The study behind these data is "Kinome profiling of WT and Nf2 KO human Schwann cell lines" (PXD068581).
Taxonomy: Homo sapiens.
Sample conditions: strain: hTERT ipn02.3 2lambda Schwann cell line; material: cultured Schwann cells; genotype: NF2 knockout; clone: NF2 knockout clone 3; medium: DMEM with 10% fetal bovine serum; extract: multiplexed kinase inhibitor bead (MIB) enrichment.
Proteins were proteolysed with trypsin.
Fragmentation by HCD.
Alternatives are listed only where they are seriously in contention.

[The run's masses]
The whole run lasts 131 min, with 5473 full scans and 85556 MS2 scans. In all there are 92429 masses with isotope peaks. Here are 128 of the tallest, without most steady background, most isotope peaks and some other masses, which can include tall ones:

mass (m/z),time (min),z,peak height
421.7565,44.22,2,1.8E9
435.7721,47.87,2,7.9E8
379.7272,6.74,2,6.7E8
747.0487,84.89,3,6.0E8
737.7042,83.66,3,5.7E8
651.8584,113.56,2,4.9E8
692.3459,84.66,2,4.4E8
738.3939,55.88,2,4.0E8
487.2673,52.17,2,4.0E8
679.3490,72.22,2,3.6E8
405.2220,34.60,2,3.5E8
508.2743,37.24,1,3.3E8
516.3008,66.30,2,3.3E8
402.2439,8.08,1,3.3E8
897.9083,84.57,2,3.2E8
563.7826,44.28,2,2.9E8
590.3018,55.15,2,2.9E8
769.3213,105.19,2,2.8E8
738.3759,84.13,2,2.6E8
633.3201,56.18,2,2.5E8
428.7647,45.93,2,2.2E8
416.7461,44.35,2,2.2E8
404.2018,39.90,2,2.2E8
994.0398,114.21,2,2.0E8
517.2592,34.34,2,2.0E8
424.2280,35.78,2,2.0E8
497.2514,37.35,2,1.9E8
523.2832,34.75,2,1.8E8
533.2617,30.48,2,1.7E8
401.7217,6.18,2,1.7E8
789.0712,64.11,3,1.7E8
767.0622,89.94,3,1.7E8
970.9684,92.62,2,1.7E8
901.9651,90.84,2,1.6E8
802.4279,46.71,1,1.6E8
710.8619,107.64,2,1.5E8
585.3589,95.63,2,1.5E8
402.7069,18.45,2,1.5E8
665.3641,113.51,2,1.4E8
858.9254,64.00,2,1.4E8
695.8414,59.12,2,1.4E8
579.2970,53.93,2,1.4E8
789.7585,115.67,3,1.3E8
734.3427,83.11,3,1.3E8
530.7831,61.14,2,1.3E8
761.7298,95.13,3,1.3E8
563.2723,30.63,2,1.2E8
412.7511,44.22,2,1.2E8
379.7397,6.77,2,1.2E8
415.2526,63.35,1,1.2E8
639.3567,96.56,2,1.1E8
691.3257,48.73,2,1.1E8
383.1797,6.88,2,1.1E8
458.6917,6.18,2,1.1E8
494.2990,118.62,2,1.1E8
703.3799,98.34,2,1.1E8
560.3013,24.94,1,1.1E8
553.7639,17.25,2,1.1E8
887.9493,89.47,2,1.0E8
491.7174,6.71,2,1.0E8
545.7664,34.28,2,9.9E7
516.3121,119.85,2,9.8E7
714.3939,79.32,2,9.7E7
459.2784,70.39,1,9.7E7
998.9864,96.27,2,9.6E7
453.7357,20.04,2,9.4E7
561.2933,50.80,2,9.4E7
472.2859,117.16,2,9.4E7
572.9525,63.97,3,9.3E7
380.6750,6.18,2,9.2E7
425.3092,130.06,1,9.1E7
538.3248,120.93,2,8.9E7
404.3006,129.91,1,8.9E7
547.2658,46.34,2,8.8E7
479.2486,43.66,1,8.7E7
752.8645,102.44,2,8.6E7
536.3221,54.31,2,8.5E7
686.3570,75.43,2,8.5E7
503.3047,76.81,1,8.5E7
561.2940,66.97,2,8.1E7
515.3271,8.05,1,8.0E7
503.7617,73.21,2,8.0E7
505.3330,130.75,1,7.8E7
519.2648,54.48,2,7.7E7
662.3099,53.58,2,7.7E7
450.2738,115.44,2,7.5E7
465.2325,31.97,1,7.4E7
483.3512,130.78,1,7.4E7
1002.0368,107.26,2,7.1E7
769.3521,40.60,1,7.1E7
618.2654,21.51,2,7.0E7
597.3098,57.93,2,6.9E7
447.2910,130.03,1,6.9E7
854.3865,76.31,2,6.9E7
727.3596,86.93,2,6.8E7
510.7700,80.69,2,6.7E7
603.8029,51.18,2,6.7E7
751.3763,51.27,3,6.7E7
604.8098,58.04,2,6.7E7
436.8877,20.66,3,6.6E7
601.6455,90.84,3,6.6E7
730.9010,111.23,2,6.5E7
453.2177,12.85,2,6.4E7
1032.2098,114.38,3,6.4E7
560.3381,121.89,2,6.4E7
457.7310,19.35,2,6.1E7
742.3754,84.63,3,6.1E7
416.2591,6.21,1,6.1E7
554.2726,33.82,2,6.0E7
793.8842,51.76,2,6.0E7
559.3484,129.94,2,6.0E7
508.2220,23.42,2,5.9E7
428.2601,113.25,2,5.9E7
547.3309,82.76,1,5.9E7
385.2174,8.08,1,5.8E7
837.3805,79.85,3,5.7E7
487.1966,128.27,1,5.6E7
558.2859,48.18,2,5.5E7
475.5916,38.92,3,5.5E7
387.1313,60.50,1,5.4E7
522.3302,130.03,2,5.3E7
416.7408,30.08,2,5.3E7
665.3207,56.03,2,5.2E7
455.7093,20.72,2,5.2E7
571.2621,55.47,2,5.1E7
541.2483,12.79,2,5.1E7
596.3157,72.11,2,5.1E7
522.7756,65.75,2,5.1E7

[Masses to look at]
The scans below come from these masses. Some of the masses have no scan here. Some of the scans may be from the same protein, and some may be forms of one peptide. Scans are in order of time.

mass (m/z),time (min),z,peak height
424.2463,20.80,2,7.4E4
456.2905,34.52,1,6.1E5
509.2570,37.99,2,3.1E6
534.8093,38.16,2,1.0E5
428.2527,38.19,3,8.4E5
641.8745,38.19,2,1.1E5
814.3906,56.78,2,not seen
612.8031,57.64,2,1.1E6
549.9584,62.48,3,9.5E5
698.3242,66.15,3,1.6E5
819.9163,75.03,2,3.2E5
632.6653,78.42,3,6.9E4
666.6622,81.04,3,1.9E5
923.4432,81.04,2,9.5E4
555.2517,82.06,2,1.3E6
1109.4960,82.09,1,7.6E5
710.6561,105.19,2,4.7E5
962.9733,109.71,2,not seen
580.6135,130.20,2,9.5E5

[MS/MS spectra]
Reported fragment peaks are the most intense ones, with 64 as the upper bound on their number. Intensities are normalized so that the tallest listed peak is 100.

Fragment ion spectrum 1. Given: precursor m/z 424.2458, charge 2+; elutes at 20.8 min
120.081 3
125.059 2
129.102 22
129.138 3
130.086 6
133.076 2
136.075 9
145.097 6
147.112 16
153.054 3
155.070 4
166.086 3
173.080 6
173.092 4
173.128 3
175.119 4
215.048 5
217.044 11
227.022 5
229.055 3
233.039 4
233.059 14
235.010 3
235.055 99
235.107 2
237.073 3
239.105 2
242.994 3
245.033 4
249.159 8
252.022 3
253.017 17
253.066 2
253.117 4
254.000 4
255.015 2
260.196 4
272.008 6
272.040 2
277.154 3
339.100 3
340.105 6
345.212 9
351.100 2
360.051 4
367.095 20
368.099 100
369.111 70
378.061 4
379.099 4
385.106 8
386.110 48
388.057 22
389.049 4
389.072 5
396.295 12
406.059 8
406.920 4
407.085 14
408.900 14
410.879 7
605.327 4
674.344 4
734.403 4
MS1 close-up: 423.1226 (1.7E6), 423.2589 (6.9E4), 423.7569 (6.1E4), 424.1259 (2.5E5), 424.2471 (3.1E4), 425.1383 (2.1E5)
Identified fragments:
m/z 147.112: y1
m/z 260.196: y2
m/z 734.403: y7
m/z 129.102: y1-H2O
m/z 130.086: y1-NH3
m/z 173.128: a2
ID: LSQTASLK
Match confidence: 35%
Could also be: none of these - 65%
From: Exocyst complex component 2 (EXOC2, Q96KP1), if the peptide is right

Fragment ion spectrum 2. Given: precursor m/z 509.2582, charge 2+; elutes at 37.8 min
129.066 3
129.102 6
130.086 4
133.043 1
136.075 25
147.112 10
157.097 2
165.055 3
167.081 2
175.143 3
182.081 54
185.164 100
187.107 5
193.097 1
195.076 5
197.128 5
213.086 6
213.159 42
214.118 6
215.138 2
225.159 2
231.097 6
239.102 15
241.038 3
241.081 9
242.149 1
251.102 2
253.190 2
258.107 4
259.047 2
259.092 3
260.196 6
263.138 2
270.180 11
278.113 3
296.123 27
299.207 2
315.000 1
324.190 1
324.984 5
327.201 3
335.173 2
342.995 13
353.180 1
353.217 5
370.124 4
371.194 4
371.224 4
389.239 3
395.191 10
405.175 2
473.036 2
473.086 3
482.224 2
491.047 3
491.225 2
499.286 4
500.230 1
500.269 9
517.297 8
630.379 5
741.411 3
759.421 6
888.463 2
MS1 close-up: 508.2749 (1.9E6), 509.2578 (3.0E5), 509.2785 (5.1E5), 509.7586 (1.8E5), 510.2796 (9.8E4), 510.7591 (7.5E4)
Identified fragments:
m/z 147.112: y1
m/z 260.196: y2
m/z 389.239: y3
m/z 517.297: y4
m/z 630.379: y5
m/z 759.421: y6
m/z 888.463: y7
m/z 259.092: b2
m/z 129.102: y1-H2O
m/z 130.086: y1-NH3
m/z 371.224: y3-H2O
m/z 499.286: y4-H2O
m/z 500.269: y4-NH3
m/z 741.411: y6-H2O
m/z 241.081: b2-H2O
m/z 370.124: b3-H2O
m/z 231.097: a2
ID: EEEIQELK
Match confidence: 99%
From: cGMP-dependent protein kinase 1 (PRKG1, Q13976)

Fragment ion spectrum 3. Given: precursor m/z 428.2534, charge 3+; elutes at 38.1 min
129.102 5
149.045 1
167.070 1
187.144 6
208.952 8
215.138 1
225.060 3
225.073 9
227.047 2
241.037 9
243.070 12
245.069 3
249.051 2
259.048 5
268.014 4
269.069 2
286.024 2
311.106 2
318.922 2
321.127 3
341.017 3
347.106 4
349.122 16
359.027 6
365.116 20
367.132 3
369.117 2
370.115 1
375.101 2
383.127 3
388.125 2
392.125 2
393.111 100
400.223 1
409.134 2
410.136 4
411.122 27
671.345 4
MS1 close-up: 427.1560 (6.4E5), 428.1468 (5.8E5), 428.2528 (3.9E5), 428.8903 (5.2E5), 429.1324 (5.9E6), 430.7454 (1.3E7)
Identified fragments:
m/z 671.345: y6
m/z 400.223: y7++
m/z 215.138: b2
m/z 187.144: a2
ID: TLVAVKPDGVQR
Match confidence: 90%
From: Nucleoside diphosphate kinase, mitochondrial (NME4, O00746)

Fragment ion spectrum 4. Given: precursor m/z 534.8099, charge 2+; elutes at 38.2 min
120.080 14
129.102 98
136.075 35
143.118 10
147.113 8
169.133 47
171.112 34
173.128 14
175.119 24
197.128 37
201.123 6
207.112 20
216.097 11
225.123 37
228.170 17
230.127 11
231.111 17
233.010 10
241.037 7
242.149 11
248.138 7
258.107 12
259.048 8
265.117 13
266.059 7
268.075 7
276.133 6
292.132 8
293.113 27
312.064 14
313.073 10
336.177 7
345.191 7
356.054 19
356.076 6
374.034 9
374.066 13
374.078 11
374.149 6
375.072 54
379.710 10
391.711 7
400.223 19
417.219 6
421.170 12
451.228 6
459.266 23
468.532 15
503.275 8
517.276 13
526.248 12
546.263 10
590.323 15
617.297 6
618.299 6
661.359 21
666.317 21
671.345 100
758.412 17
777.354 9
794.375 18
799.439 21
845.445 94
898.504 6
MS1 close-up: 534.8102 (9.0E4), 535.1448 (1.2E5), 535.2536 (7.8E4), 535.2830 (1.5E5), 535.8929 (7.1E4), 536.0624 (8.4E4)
Identified fragments:
m/z 175.119: y1
m/z 459.266: y4
m/z 671.345: y6
m/z 336.177: y6++
m/z 799.439: y7
m/z 400.223: y7++
m/z 898.504: y8
m/z 171.112: b2
m/z 391.711: y7-NH3++
m/z 143.118: a2
ID: VAVKPDGVQR
Match confidence: 99%
From: Nucleoside diphosphate kinase, mitochondrial (NME4, O00746)

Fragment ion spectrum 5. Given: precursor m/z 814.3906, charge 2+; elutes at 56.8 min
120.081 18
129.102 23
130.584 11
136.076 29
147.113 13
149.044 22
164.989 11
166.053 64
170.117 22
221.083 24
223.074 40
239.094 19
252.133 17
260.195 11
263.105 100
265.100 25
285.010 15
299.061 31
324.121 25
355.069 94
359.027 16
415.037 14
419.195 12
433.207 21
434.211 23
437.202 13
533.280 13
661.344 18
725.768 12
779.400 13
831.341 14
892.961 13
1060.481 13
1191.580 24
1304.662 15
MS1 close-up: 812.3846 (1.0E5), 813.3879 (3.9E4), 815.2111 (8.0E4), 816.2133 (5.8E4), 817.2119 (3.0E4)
Identified fragments:
m/z 166.053: y1
m/z 223.074: y2
m/z 324.121: y3
m/z 437.202: y4
m/z 533.280: b5
m/z 661.344: b6
m/z 1191.580: b12
m/z 1304.662: b13
m/z 419.195: y4-H2O
m/z 1060.481: b11-H2O
ID: IGPQHQAGSDSLLTGM(+15.99)
Match confidence: 90%
From: CCR4-NOT transcription complex subunit 7 (CNOT7, Q9UIV1)

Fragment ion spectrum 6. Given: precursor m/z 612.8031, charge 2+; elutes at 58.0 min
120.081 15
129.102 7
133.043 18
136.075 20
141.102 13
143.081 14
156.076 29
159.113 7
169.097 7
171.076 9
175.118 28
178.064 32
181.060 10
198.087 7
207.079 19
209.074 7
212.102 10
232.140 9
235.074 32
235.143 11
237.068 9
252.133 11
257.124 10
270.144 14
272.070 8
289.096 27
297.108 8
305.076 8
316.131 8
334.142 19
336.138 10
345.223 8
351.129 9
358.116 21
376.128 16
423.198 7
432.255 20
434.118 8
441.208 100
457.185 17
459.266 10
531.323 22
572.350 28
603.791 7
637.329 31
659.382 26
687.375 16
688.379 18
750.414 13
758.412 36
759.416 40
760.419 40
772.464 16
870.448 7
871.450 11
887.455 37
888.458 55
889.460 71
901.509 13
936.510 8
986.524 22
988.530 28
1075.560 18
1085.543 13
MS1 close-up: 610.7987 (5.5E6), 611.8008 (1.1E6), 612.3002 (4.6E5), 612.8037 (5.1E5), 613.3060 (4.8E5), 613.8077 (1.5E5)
Identified fragments:
m/z 156.076: y1
m/z 257.124: y2
m/z 441.208: y4
m/z 637.329: y6
m/z 750.414: y7
m/z 936.510: y9
m/z 289.096: b2
m/z 376.128: b3
m/z 423.198: y4-H2O
m/z 272.070: b2-NH3
m/z 358.116: b3-H2O
m/z 457.185: b4-H2O
m/z 133.043: a1
ID: C(+57.02)QSVLPVPSTH
Match confidence: 99%
From: cGMP-dependent protein kinase 1 (PRKG1, Q13976)

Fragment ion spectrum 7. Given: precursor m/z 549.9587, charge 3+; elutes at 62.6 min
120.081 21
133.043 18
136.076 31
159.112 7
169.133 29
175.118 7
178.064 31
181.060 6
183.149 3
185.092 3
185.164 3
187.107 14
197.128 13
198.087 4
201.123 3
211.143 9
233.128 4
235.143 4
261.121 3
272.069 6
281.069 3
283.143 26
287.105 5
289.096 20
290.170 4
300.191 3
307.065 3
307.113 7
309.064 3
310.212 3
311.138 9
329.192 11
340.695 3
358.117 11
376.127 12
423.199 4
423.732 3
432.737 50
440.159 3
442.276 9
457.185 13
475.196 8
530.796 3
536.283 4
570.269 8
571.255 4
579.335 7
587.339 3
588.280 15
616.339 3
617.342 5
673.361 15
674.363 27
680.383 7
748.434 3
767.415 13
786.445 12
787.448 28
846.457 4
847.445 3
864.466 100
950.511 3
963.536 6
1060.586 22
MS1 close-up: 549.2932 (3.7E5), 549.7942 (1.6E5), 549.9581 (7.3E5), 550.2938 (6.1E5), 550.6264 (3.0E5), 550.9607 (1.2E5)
Relative to scan 6, this peptide measures about 423.26 Da heavier. Recurring here: scan 6's b2 and b3. Moved by the same mass: scan 6's y1 to 579.335 (y5 here), y2 to 680.383 (y6 here), y4 to 864.466 (y8 here), y6 to 1060.586 (y10 here).
Identified fragments:
m/z 175.118: y1
m/z 329.192: y3
m/z 442.276: y4
m/z 579.335: y5
m/z 290.170: y5++
m/z 680.383: y6
m/z 340.695: y6++
m/z 767.415: y7
m/z 864.466: y8
m/z 432.737: y8++
m/z 963.536: y9
m/z 1060.586: y10
m/z 530.796: y10++
m/z 587.339: y11++
m/z 289.096: b2
m/z 376.127: b3
m/z 475.196: b4
m/z 588.280: b5
m/z 846.457: y8-H2O
m/z 847.445: y8-NH3
m/z 423.732: y8-H2O++
m/z 272.069: b2-NH3
m/z 358.117: b3-H2O
m/z 457.185: b4-H2O
m/z 570.269: b5-H2O
m/z 571.255: b5-NH3
m/z 133.043: a1
m/z 159.112: int(SV-CO)
m/z 169.133: int(PV-CO)
m/z 183.149: int(LP-CO)
m/z 185.092: int(PS)
m/z 187.107: int(SV)
m/z 197.128: int(PV)
m/z 211.143: int(LP)
m/z 300.191: int(SVL)
m/z 310.212: int(VLP)
m/z 423.199: int(PSTH)
m/z 536.283: int(PSTHI)
ID: C(+57.02)QSVLPVPSTHIGPR
Match confidence: 99%
From: cGMP-dependent protein kinase 1 (PRKG1, Q13976)

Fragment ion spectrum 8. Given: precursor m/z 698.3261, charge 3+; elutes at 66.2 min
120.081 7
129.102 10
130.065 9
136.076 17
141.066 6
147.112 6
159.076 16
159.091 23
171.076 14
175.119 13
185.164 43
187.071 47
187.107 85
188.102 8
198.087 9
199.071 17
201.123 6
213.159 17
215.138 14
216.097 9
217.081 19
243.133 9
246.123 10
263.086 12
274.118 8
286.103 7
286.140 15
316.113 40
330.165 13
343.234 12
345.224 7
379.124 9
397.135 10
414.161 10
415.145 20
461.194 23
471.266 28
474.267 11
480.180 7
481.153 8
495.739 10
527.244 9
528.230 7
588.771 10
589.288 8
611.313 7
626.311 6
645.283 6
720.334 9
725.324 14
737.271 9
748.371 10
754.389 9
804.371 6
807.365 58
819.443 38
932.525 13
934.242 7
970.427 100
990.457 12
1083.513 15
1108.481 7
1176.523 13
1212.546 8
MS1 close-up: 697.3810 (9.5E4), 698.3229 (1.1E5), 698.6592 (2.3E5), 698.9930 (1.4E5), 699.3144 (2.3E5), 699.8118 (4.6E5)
Identified fragments:
m/z 187.107: y2
m/z 611.313: y6
m/z 748.371: y7
m/z 495.739: y10++
m/z 588.771: y12++
m/z 725.324: y14++
m/z 216.097: b2
m/z 198.087: b2-H2O
m/z 199.071: b2-NH3
m/z 286.103: b3-NH3
m/z 414.161: b4-H2O
m/z 415.145: b4-NH3
m/z 527.244: b5-H2O
m/z 528.230: b5-NH3
m/z 626.311: b6-H2O
m/z 188.102: a2
m/z 330.165: int(SEL)
m/z 159.091: immonium W
ID: QSSELVSWADGGQHSSIHPA
Match confidence: 90%
From: Nucleoside diphosphate kinase, mitochondrial (NME4, O00746)

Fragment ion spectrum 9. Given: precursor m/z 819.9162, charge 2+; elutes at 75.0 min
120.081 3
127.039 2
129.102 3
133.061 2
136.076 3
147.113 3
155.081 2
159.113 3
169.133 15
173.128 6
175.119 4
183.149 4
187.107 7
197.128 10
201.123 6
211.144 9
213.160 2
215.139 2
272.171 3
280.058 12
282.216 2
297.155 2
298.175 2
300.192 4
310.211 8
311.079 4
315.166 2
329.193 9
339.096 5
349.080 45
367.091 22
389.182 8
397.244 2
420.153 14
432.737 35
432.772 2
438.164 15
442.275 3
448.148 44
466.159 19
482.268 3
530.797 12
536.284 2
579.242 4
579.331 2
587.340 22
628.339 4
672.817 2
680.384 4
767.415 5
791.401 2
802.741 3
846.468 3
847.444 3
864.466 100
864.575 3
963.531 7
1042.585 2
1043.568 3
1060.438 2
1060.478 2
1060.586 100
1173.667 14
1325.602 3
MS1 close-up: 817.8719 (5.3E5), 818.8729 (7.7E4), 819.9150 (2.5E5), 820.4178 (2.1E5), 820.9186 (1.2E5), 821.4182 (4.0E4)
Compared with scan 7, the neutral mass is about 9.04 Da lighter. Shared peaks include that scan's y6, y7, y8, y8++, y9, y10, y10++ and y11++. Shifted by that mass: scan 7's b2 to 280.058, b3 to 367.091, b4 to 466.159, b5 to 579.242.
Identified fragments:
m/z 175.119: y1
m/z 272.171: y2
m/z 329.193: y3
m/z 442.275: y4
m/z 579.331: y5
m/z 680.384: y6
m/z 767.415: y7
m/z 864.466: y8
m/z 432.737: y8++
m/z 963.531: y9
m/z 482.268: y9++
m/z 1060.586: y10
m/z 530.797: y10++
m/z 1173.667: y11
m/z 587.340: y11++
m/z 280.058: b2
m/z 367.091: b3
m/z 466.159: b4
m/z 579.242: b5
m/z 847.444: y8-NH3
m/z 1042.585: y10-H2O
m/z 1043.568: y10-NH3
m/z 349.080: b3-H2O
m/z 448.148: b4-H2O
m/z 339.096: a3
m/z 438.164: a4
m/z 155.081: int(GP)
m/z 159.113: int(SV-CO)
m/z 169.133: int(PV-CO)
m/z 183.149: int(LP-CO)
m/z 187.107: int(SV)
m/z 197.128: int(PV)
m/z 211.144: int(LP)
m/z 213.160: int(VL)
m/z 297.155: int(QSV-H2O)
m/z 300.192: int(SVL)
m/z 310.211: int(VLP)
m/z 315.166: int(QSV)
m/z 397.244: int(SVLP)
m/z 536.284: int(PSTHI)
ID: C(+47.98)QSVLPVPSTHIGPR
Match confidence: 85%
Could also be: none of these - 15%
From: cGMP-dependent protein kinase 1 (PRKG1, Q13976)

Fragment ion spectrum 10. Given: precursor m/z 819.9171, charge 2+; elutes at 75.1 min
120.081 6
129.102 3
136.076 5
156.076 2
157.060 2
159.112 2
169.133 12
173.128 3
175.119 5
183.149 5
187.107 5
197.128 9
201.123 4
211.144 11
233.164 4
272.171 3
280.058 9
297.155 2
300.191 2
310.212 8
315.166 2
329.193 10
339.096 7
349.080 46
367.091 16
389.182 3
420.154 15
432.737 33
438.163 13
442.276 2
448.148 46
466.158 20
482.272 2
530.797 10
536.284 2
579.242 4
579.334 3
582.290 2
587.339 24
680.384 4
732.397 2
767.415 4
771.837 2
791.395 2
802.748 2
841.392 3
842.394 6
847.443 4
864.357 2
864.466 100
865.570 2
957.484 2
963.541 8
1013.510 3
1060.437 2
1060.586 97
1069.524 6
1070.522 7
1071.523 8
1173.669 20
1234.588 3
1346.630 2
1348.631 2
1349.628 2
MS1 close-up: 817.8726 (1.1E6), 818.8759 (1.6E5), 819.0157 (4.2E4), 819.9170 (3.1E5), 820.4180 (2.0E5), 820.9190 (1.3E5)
The same precursor as scan 9 and at about the same time. The peaks in common include that scan's y8, y8++, y9, y9++, y10, y10++, y11 and y11++.
Identified fragments:
m/z 175.119: y1
m/z 272.171: y2
m/z 329.193: y3
m/z 442.276: y4
m/z 579.334: y5
m/z 680.384: y6
m/z 767.415: y7
m/z 864.466: y8
m/z 432.737: y8++
m/z 963.541: y9
m/z 482.272: y9++
m/z 1060.586: y10
m/z 530.797: y10++
m/z 1173.669: y11
m/z 587.339: y11++
m/z 280.058: b2
m/z 367.091: b3
m/z 466.158: b4
m/z 579.242: b5
m/z 847.443: y8-NH3
m/z 349.080: b3-H2O
m/z 448.148: b4-H2O
m/z 339.096: a3
m/z 438.163: a4
m/z 159.112: int(SV-CO)
m/z 169.133: int(PV-CO)
m/z 183.149: int(LP-CO)
m/z 187.107: int(SV)
m/z 197.128: int(PV)
m/z 211.144: int(LP)
m/z 297.155: int(QSV-H2O)
m/z 300.191: int(SVL)
m/z 310.212: int(VLP)
m/z 315.166: int(QSV)
m/z 536.284: int(PSTHI)
ID: C(+47.98)QSVLPVPSTHIGPR
Match confidence: 85%
Could also be: none of these - 15%
From: cGMP-dependent protein kinase 1 (PRKG1, Q13976)

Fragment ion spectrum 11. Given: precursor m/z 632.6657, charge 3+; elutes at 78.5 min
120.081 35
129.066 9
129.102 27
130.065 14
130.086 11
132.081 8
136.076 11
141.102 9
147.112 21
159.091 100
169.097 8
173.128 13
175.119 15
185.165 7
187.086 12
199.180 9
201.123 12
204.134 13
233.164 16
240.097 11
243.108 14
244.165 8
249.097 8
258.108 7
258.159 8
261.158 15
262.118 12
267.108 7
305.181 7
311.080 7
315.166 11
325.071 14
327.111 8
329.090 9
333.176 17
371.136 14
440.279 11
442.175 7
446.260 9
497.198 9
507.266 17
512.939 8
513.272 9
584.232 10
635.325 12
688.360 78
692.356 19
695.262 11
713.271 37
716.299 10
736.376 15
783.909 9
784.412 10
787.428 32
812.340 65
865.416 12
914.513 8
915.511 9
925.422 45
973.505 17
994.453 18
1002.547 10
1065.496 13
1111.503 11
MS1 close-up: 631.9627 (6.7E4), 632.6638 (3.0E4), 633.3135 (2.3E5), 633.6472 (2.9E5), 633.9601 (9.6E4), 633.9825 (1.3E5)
Identified fragments: nothing assigned
ID: unassigned

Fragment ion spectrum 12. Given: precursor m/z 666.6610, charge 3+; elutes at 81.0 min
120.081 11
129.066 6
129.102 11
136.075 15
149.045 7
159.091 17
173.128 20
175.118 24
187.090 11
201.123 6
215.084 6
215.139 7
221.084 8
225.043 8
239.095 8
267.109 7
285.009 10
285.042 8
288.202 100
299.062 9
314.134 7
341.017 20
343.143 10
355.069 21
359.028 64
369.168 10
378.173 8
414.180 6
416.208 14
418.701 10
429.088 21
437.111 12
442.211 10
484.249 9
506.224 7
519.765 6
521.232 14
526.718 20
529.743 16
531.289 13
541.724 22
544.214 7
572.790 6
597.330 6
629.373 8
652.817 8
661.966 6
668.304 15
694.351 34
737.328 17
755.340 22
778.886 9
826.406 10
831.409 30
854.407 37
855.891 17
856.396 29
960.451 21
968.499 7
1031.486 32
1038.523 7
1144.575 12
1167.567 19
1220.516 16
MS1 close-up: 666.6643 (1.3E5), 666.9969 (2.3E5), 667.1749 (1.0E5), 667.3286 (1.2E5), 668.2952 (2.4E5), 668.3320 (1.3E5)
Identified fragments:
m/z 175.118: y1
m/z 288.202: y2
m/z 531.289: y4
m/z 694.351: y5
m/z 831.409: y6
m/z 416.208: y6++
m/z 960.451: y7
m/z 1031.486: y8
m/z 1144.575: y9
m/z 572.790: y9++
m/z 755.340: b7
m/z 854.407: b8
m/z 1038.523: b10
m/z 1167.567: b11
m/z 652.817: b12++
m/z 855.891: b15++
m/z 442.211: b4-H2O
m/z 668.304: b6-H2O
m/z 737.328: b7-H2O
m/z 826.406: a8
m/z 267.109: int(EH)
m/z 544.214: int(HYQD)
m/z 136.075: immonium Y
m/z 856.396: b15++ iso1
ID: M(+15.99)LQAPES(-18.01)VLAEHYQDLR
Match confidence: 20%
Could also be: M(+15.99)LQAPE(-18.01)SVLAEHYQDLR - 15%; none of these - 65%
These differ only in where the modification sits.
From: Nucleoside diphosphate kinase, mitochondrial (NME4, O00746), if the peptide is right

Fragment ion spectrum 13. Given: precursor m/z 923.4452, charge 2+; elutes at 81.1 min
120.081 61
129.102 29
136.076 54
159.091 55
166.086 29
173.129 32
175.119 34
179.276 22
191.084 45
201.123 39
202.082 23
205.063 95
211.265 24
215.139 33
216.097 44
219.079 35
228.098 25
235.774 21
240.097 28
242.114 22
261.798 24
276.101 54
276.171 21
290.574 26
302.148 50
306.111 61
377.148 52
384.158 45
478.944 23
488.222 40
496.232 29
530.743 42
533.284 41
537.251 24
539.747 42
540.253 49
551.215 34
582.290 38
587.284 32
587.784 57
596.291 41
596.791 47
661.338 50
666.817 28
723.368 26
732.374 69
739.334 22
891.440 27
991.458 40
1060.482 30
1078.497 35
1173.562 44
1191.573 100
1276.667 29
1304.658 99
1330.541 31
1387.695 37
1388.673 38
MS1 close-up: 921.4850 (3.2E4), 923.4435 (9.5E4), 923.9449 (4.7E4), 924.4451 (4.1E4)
Compared with scan 5, this peptide measures about 218.11 Da heavier. Recurring here: that scan's b5, b6, b12 and b13. Moved by the same mass: that scan's y1 to 384.158 (y3 here).
Identified fragments:
m/z 166.086: y1
m/z 384.158: y3
m/z 533.284: b5
m/z 661.338: b6
m/z 732.374: b7
m/z 991.458: b10
m/z 496.232: b10++
m/z 1078.497: b11
m/z 539.747: b11++
m/z 1191.573: b12
m/z 596.291: b12++
m/z 1304.658: b13
m/z 1060.482: b11-H2O
m/z 530.743: b11-H2O++
m/z 1173.562: b12-H2O
m/z 587.284: b12-H2O++
m/z 587.784: b12-NH3++
m/z 1387.695: b14-H2O
m/z 1388.673: b14-NH3
m/z 1276.667: a13
m/z 891.440: p-CH4SO++
m/z 173.129: int(SL-CO)
m/z 191.084: int(M(+15.99)A-CO)
m/z 201.123: int(SL)
m/z 205.063: int(GM(+15.99))
m/z 215.139: int(LT)
m/z 216.097: int(AGS)
m/z 219.079: int(M(+15.99)A)
m/z 276.101: int(GM(+15.99)A)
m/z 306.111: int(TGM(+15.99))
m/z 377.148: int(TGM(+15.99)A)
m/z 120.081: immonium F
m/z 540.253: b11++ iso1
m/z 596.791: b12++ iso1
ID: IGPQHQAGSDSLLTGM(+15.99)AF
Match confidence: 99%
From: CCR4-NOT transcription complex subunit 7 (CNOT7, Q9UIV1)

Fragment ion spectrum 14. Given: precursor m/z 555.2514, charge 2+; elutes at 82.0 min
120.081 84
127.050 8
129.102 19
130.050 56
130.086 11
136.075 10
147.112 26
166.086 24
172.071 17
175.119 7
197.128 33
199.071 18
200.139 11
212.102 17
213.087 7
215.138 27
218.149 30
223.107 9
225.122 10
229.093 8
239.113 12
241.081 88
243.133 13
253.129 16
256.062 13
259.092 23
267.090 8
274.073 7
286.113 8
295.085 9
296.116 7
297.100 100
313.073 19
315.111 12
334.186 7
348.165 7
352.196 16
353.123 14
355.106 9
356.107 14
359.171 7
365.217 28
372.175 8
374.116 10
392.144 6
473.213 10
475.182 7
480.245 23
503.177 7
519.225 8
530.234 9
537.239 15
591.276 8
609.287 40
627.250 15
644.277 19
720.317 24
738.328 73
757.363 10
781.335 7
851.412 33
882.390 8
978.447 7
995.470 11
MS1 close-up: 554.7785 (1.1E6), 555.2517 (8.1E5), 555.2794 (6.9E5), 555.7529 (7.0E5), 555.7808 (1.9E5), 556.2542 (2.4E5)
Identified fragments:
m/z 147.112: y1
m/z 218.149: y2
m/z 365.217: y3
m/z 480.245: y4
m/z 609.287: y5
m/z 738.328: y6
m/z 851.412: y7
m/z 130.050: b1
m/z 259.092: b2
m/z 372.175: b3
m/z 129.102: y1-H2O
m/z 130.086: y1-NH3
m/z 200.139: y2-H2O
m/z 591.276: y5-H2O
m/z 720.317: y6-H2O
m/z 241.081: b2-H2O
m/z 215.138: int(EL-CO)
m/z 225.122: int(EL-H2O)
m/z 243.133: int(EL)
m/z 356.107: int(EED-H2O)
m/z 374.116: int(EED)
m/z 392.144: int(EDF)
m/z 120.081: immonium F
ID: (+42.01)-SELEEDFAK
Match confidence: 99%
From: cGMP-dependent protein kinase 1 (PRKG1, Q13976)

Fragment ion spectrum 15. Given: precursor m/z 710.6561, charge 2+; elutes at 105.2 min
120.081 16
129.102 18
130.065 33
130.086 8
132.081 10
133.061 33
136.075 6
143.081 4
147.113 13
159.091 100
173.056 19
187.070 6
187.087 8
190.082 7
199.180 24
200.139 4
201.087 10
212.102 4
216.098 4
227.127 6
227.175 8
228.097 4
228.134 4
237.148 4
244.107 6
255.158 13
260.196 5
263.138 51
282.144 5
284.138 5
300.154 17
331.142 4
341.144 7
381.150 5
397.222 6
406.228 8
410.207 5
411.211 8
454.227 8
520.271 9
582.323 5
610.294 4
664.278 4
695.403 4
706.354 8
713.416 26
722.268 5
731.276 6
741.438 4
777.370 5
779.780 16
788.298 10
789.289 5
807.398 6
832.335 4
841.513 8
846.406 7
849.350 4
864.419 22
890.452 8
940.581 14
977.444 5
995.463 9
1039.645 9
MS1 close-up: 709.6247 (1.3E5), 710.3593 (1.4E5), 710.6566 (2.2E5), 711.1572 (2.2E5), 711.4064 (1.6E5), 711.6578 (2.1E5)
Identified fragments: nothing assigned
ID: no reliable match

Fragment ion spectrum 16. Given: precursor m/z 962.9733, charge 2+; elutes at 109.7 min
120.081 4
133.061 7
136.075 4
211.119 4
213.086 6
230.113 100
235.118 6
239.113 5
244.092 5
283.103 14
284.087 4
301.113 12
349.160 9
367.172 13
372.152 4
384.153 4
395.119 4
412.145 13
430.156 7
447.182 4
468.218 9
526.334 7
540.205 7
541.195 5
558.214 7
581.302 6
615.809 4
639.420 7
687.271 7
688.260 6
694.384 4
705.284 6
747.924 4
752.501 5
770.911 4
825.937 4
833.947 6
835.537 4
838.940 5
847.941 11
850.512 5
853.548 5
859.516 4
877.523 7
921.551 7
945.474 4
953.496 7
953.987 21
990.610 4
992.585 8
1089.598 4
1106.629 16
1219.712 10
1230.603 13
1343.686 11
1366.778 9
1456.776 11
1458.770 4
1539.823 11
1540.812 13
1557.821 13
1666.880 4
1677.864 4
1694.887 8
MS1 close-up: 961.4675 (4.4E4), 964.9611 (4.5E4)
Identified fragments:
m/z 301.113: b3
m/z 283.103: b3-H2O
m/z 284.087: b3-NH3
m/z 953.987: p-H2O++
ID: GENLGTGPTDLIGLTIC(+57.02)GH
Match confidence: 15%
Could also be: M(+15.99)IRNGRGAAGGAEQPGPGGR - 10%; none of these - 75%
Another sequence also explains some of the peaks.
From: Exocyst complex component 2 (EXOC2, Q96KP1), if the peptide is right

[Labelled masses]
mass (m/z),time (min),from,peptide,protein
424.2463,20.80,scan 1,LSQTASLK (only a guess),"EXOC2, if the peptide is right"
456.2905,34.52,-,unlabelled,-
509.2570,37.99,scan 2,EEEIQELK,PRKG1
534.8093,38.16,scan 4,VAVKPDGVQR,NME4
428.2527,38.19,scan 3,TLVAVKPDGVQR,NME4
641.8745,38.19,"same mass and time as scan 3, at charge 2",TLVAVKPDGVQR,NME4
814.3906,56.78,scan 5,IGPQHQAGSDSLLTGM(+15.99),CNOT7
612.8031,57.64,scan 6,C(+57.02)QSVLPVPSTH,PRKG1
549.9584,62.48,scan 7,C(+57.02)QSVLPVPSTHIGPR,PRKG1
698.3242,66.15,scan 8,QSSELVSWADGGQHSSIHPA,NME4
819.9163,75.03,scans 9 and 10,C(+47.98)QSVLPVPSTHIGPR,PRKG1
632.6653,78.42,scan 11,unlabelled,-
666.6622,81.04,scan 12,M(+15.99)LQAPES(-18.01)VLAEHYQDLR (only a guess),"NME4, if the peptide is right"
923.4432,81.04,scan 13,IGPQHQAGSDSLLTGM(+15.99)AF,CNOT7
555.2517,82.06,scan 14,(+42.01)-SELEEDFAK,PRKG1
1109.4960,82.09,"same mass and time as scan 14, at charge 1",(+42.01)-SELEEDFAK,PRKG1
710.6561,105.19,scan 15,unlabelled,-
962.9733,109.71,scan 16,GENLGTGPTDLIGLTIC(+57.02)GH (only a guess),"EXOC2, if the peptide is right"
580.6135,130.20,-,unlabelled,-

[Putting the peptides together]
- Scans 2, 6, 7, 9, 10 and 14: 4 peptides of cGMP-dependent protein kinase 1 (PRKG1, Q13976). These scans cover residues 2-10, 30-37 and 43-57 of its 671 residues.
- Scans 3, 4 and 8: 3 peptides of Nucleoside diphosphate kinase, mitochondrial (NME4, O00746). These scans cover residues 40-51 and 168-187 of its 187 residues. Scan 12 may belong here too.
- Scans 5 and 13: 2 peptides of CCR4-NOT transcription complex subunit 7 (CNOT7, Q9UIV1). These scans cover residues 221-238 of its 285 residues.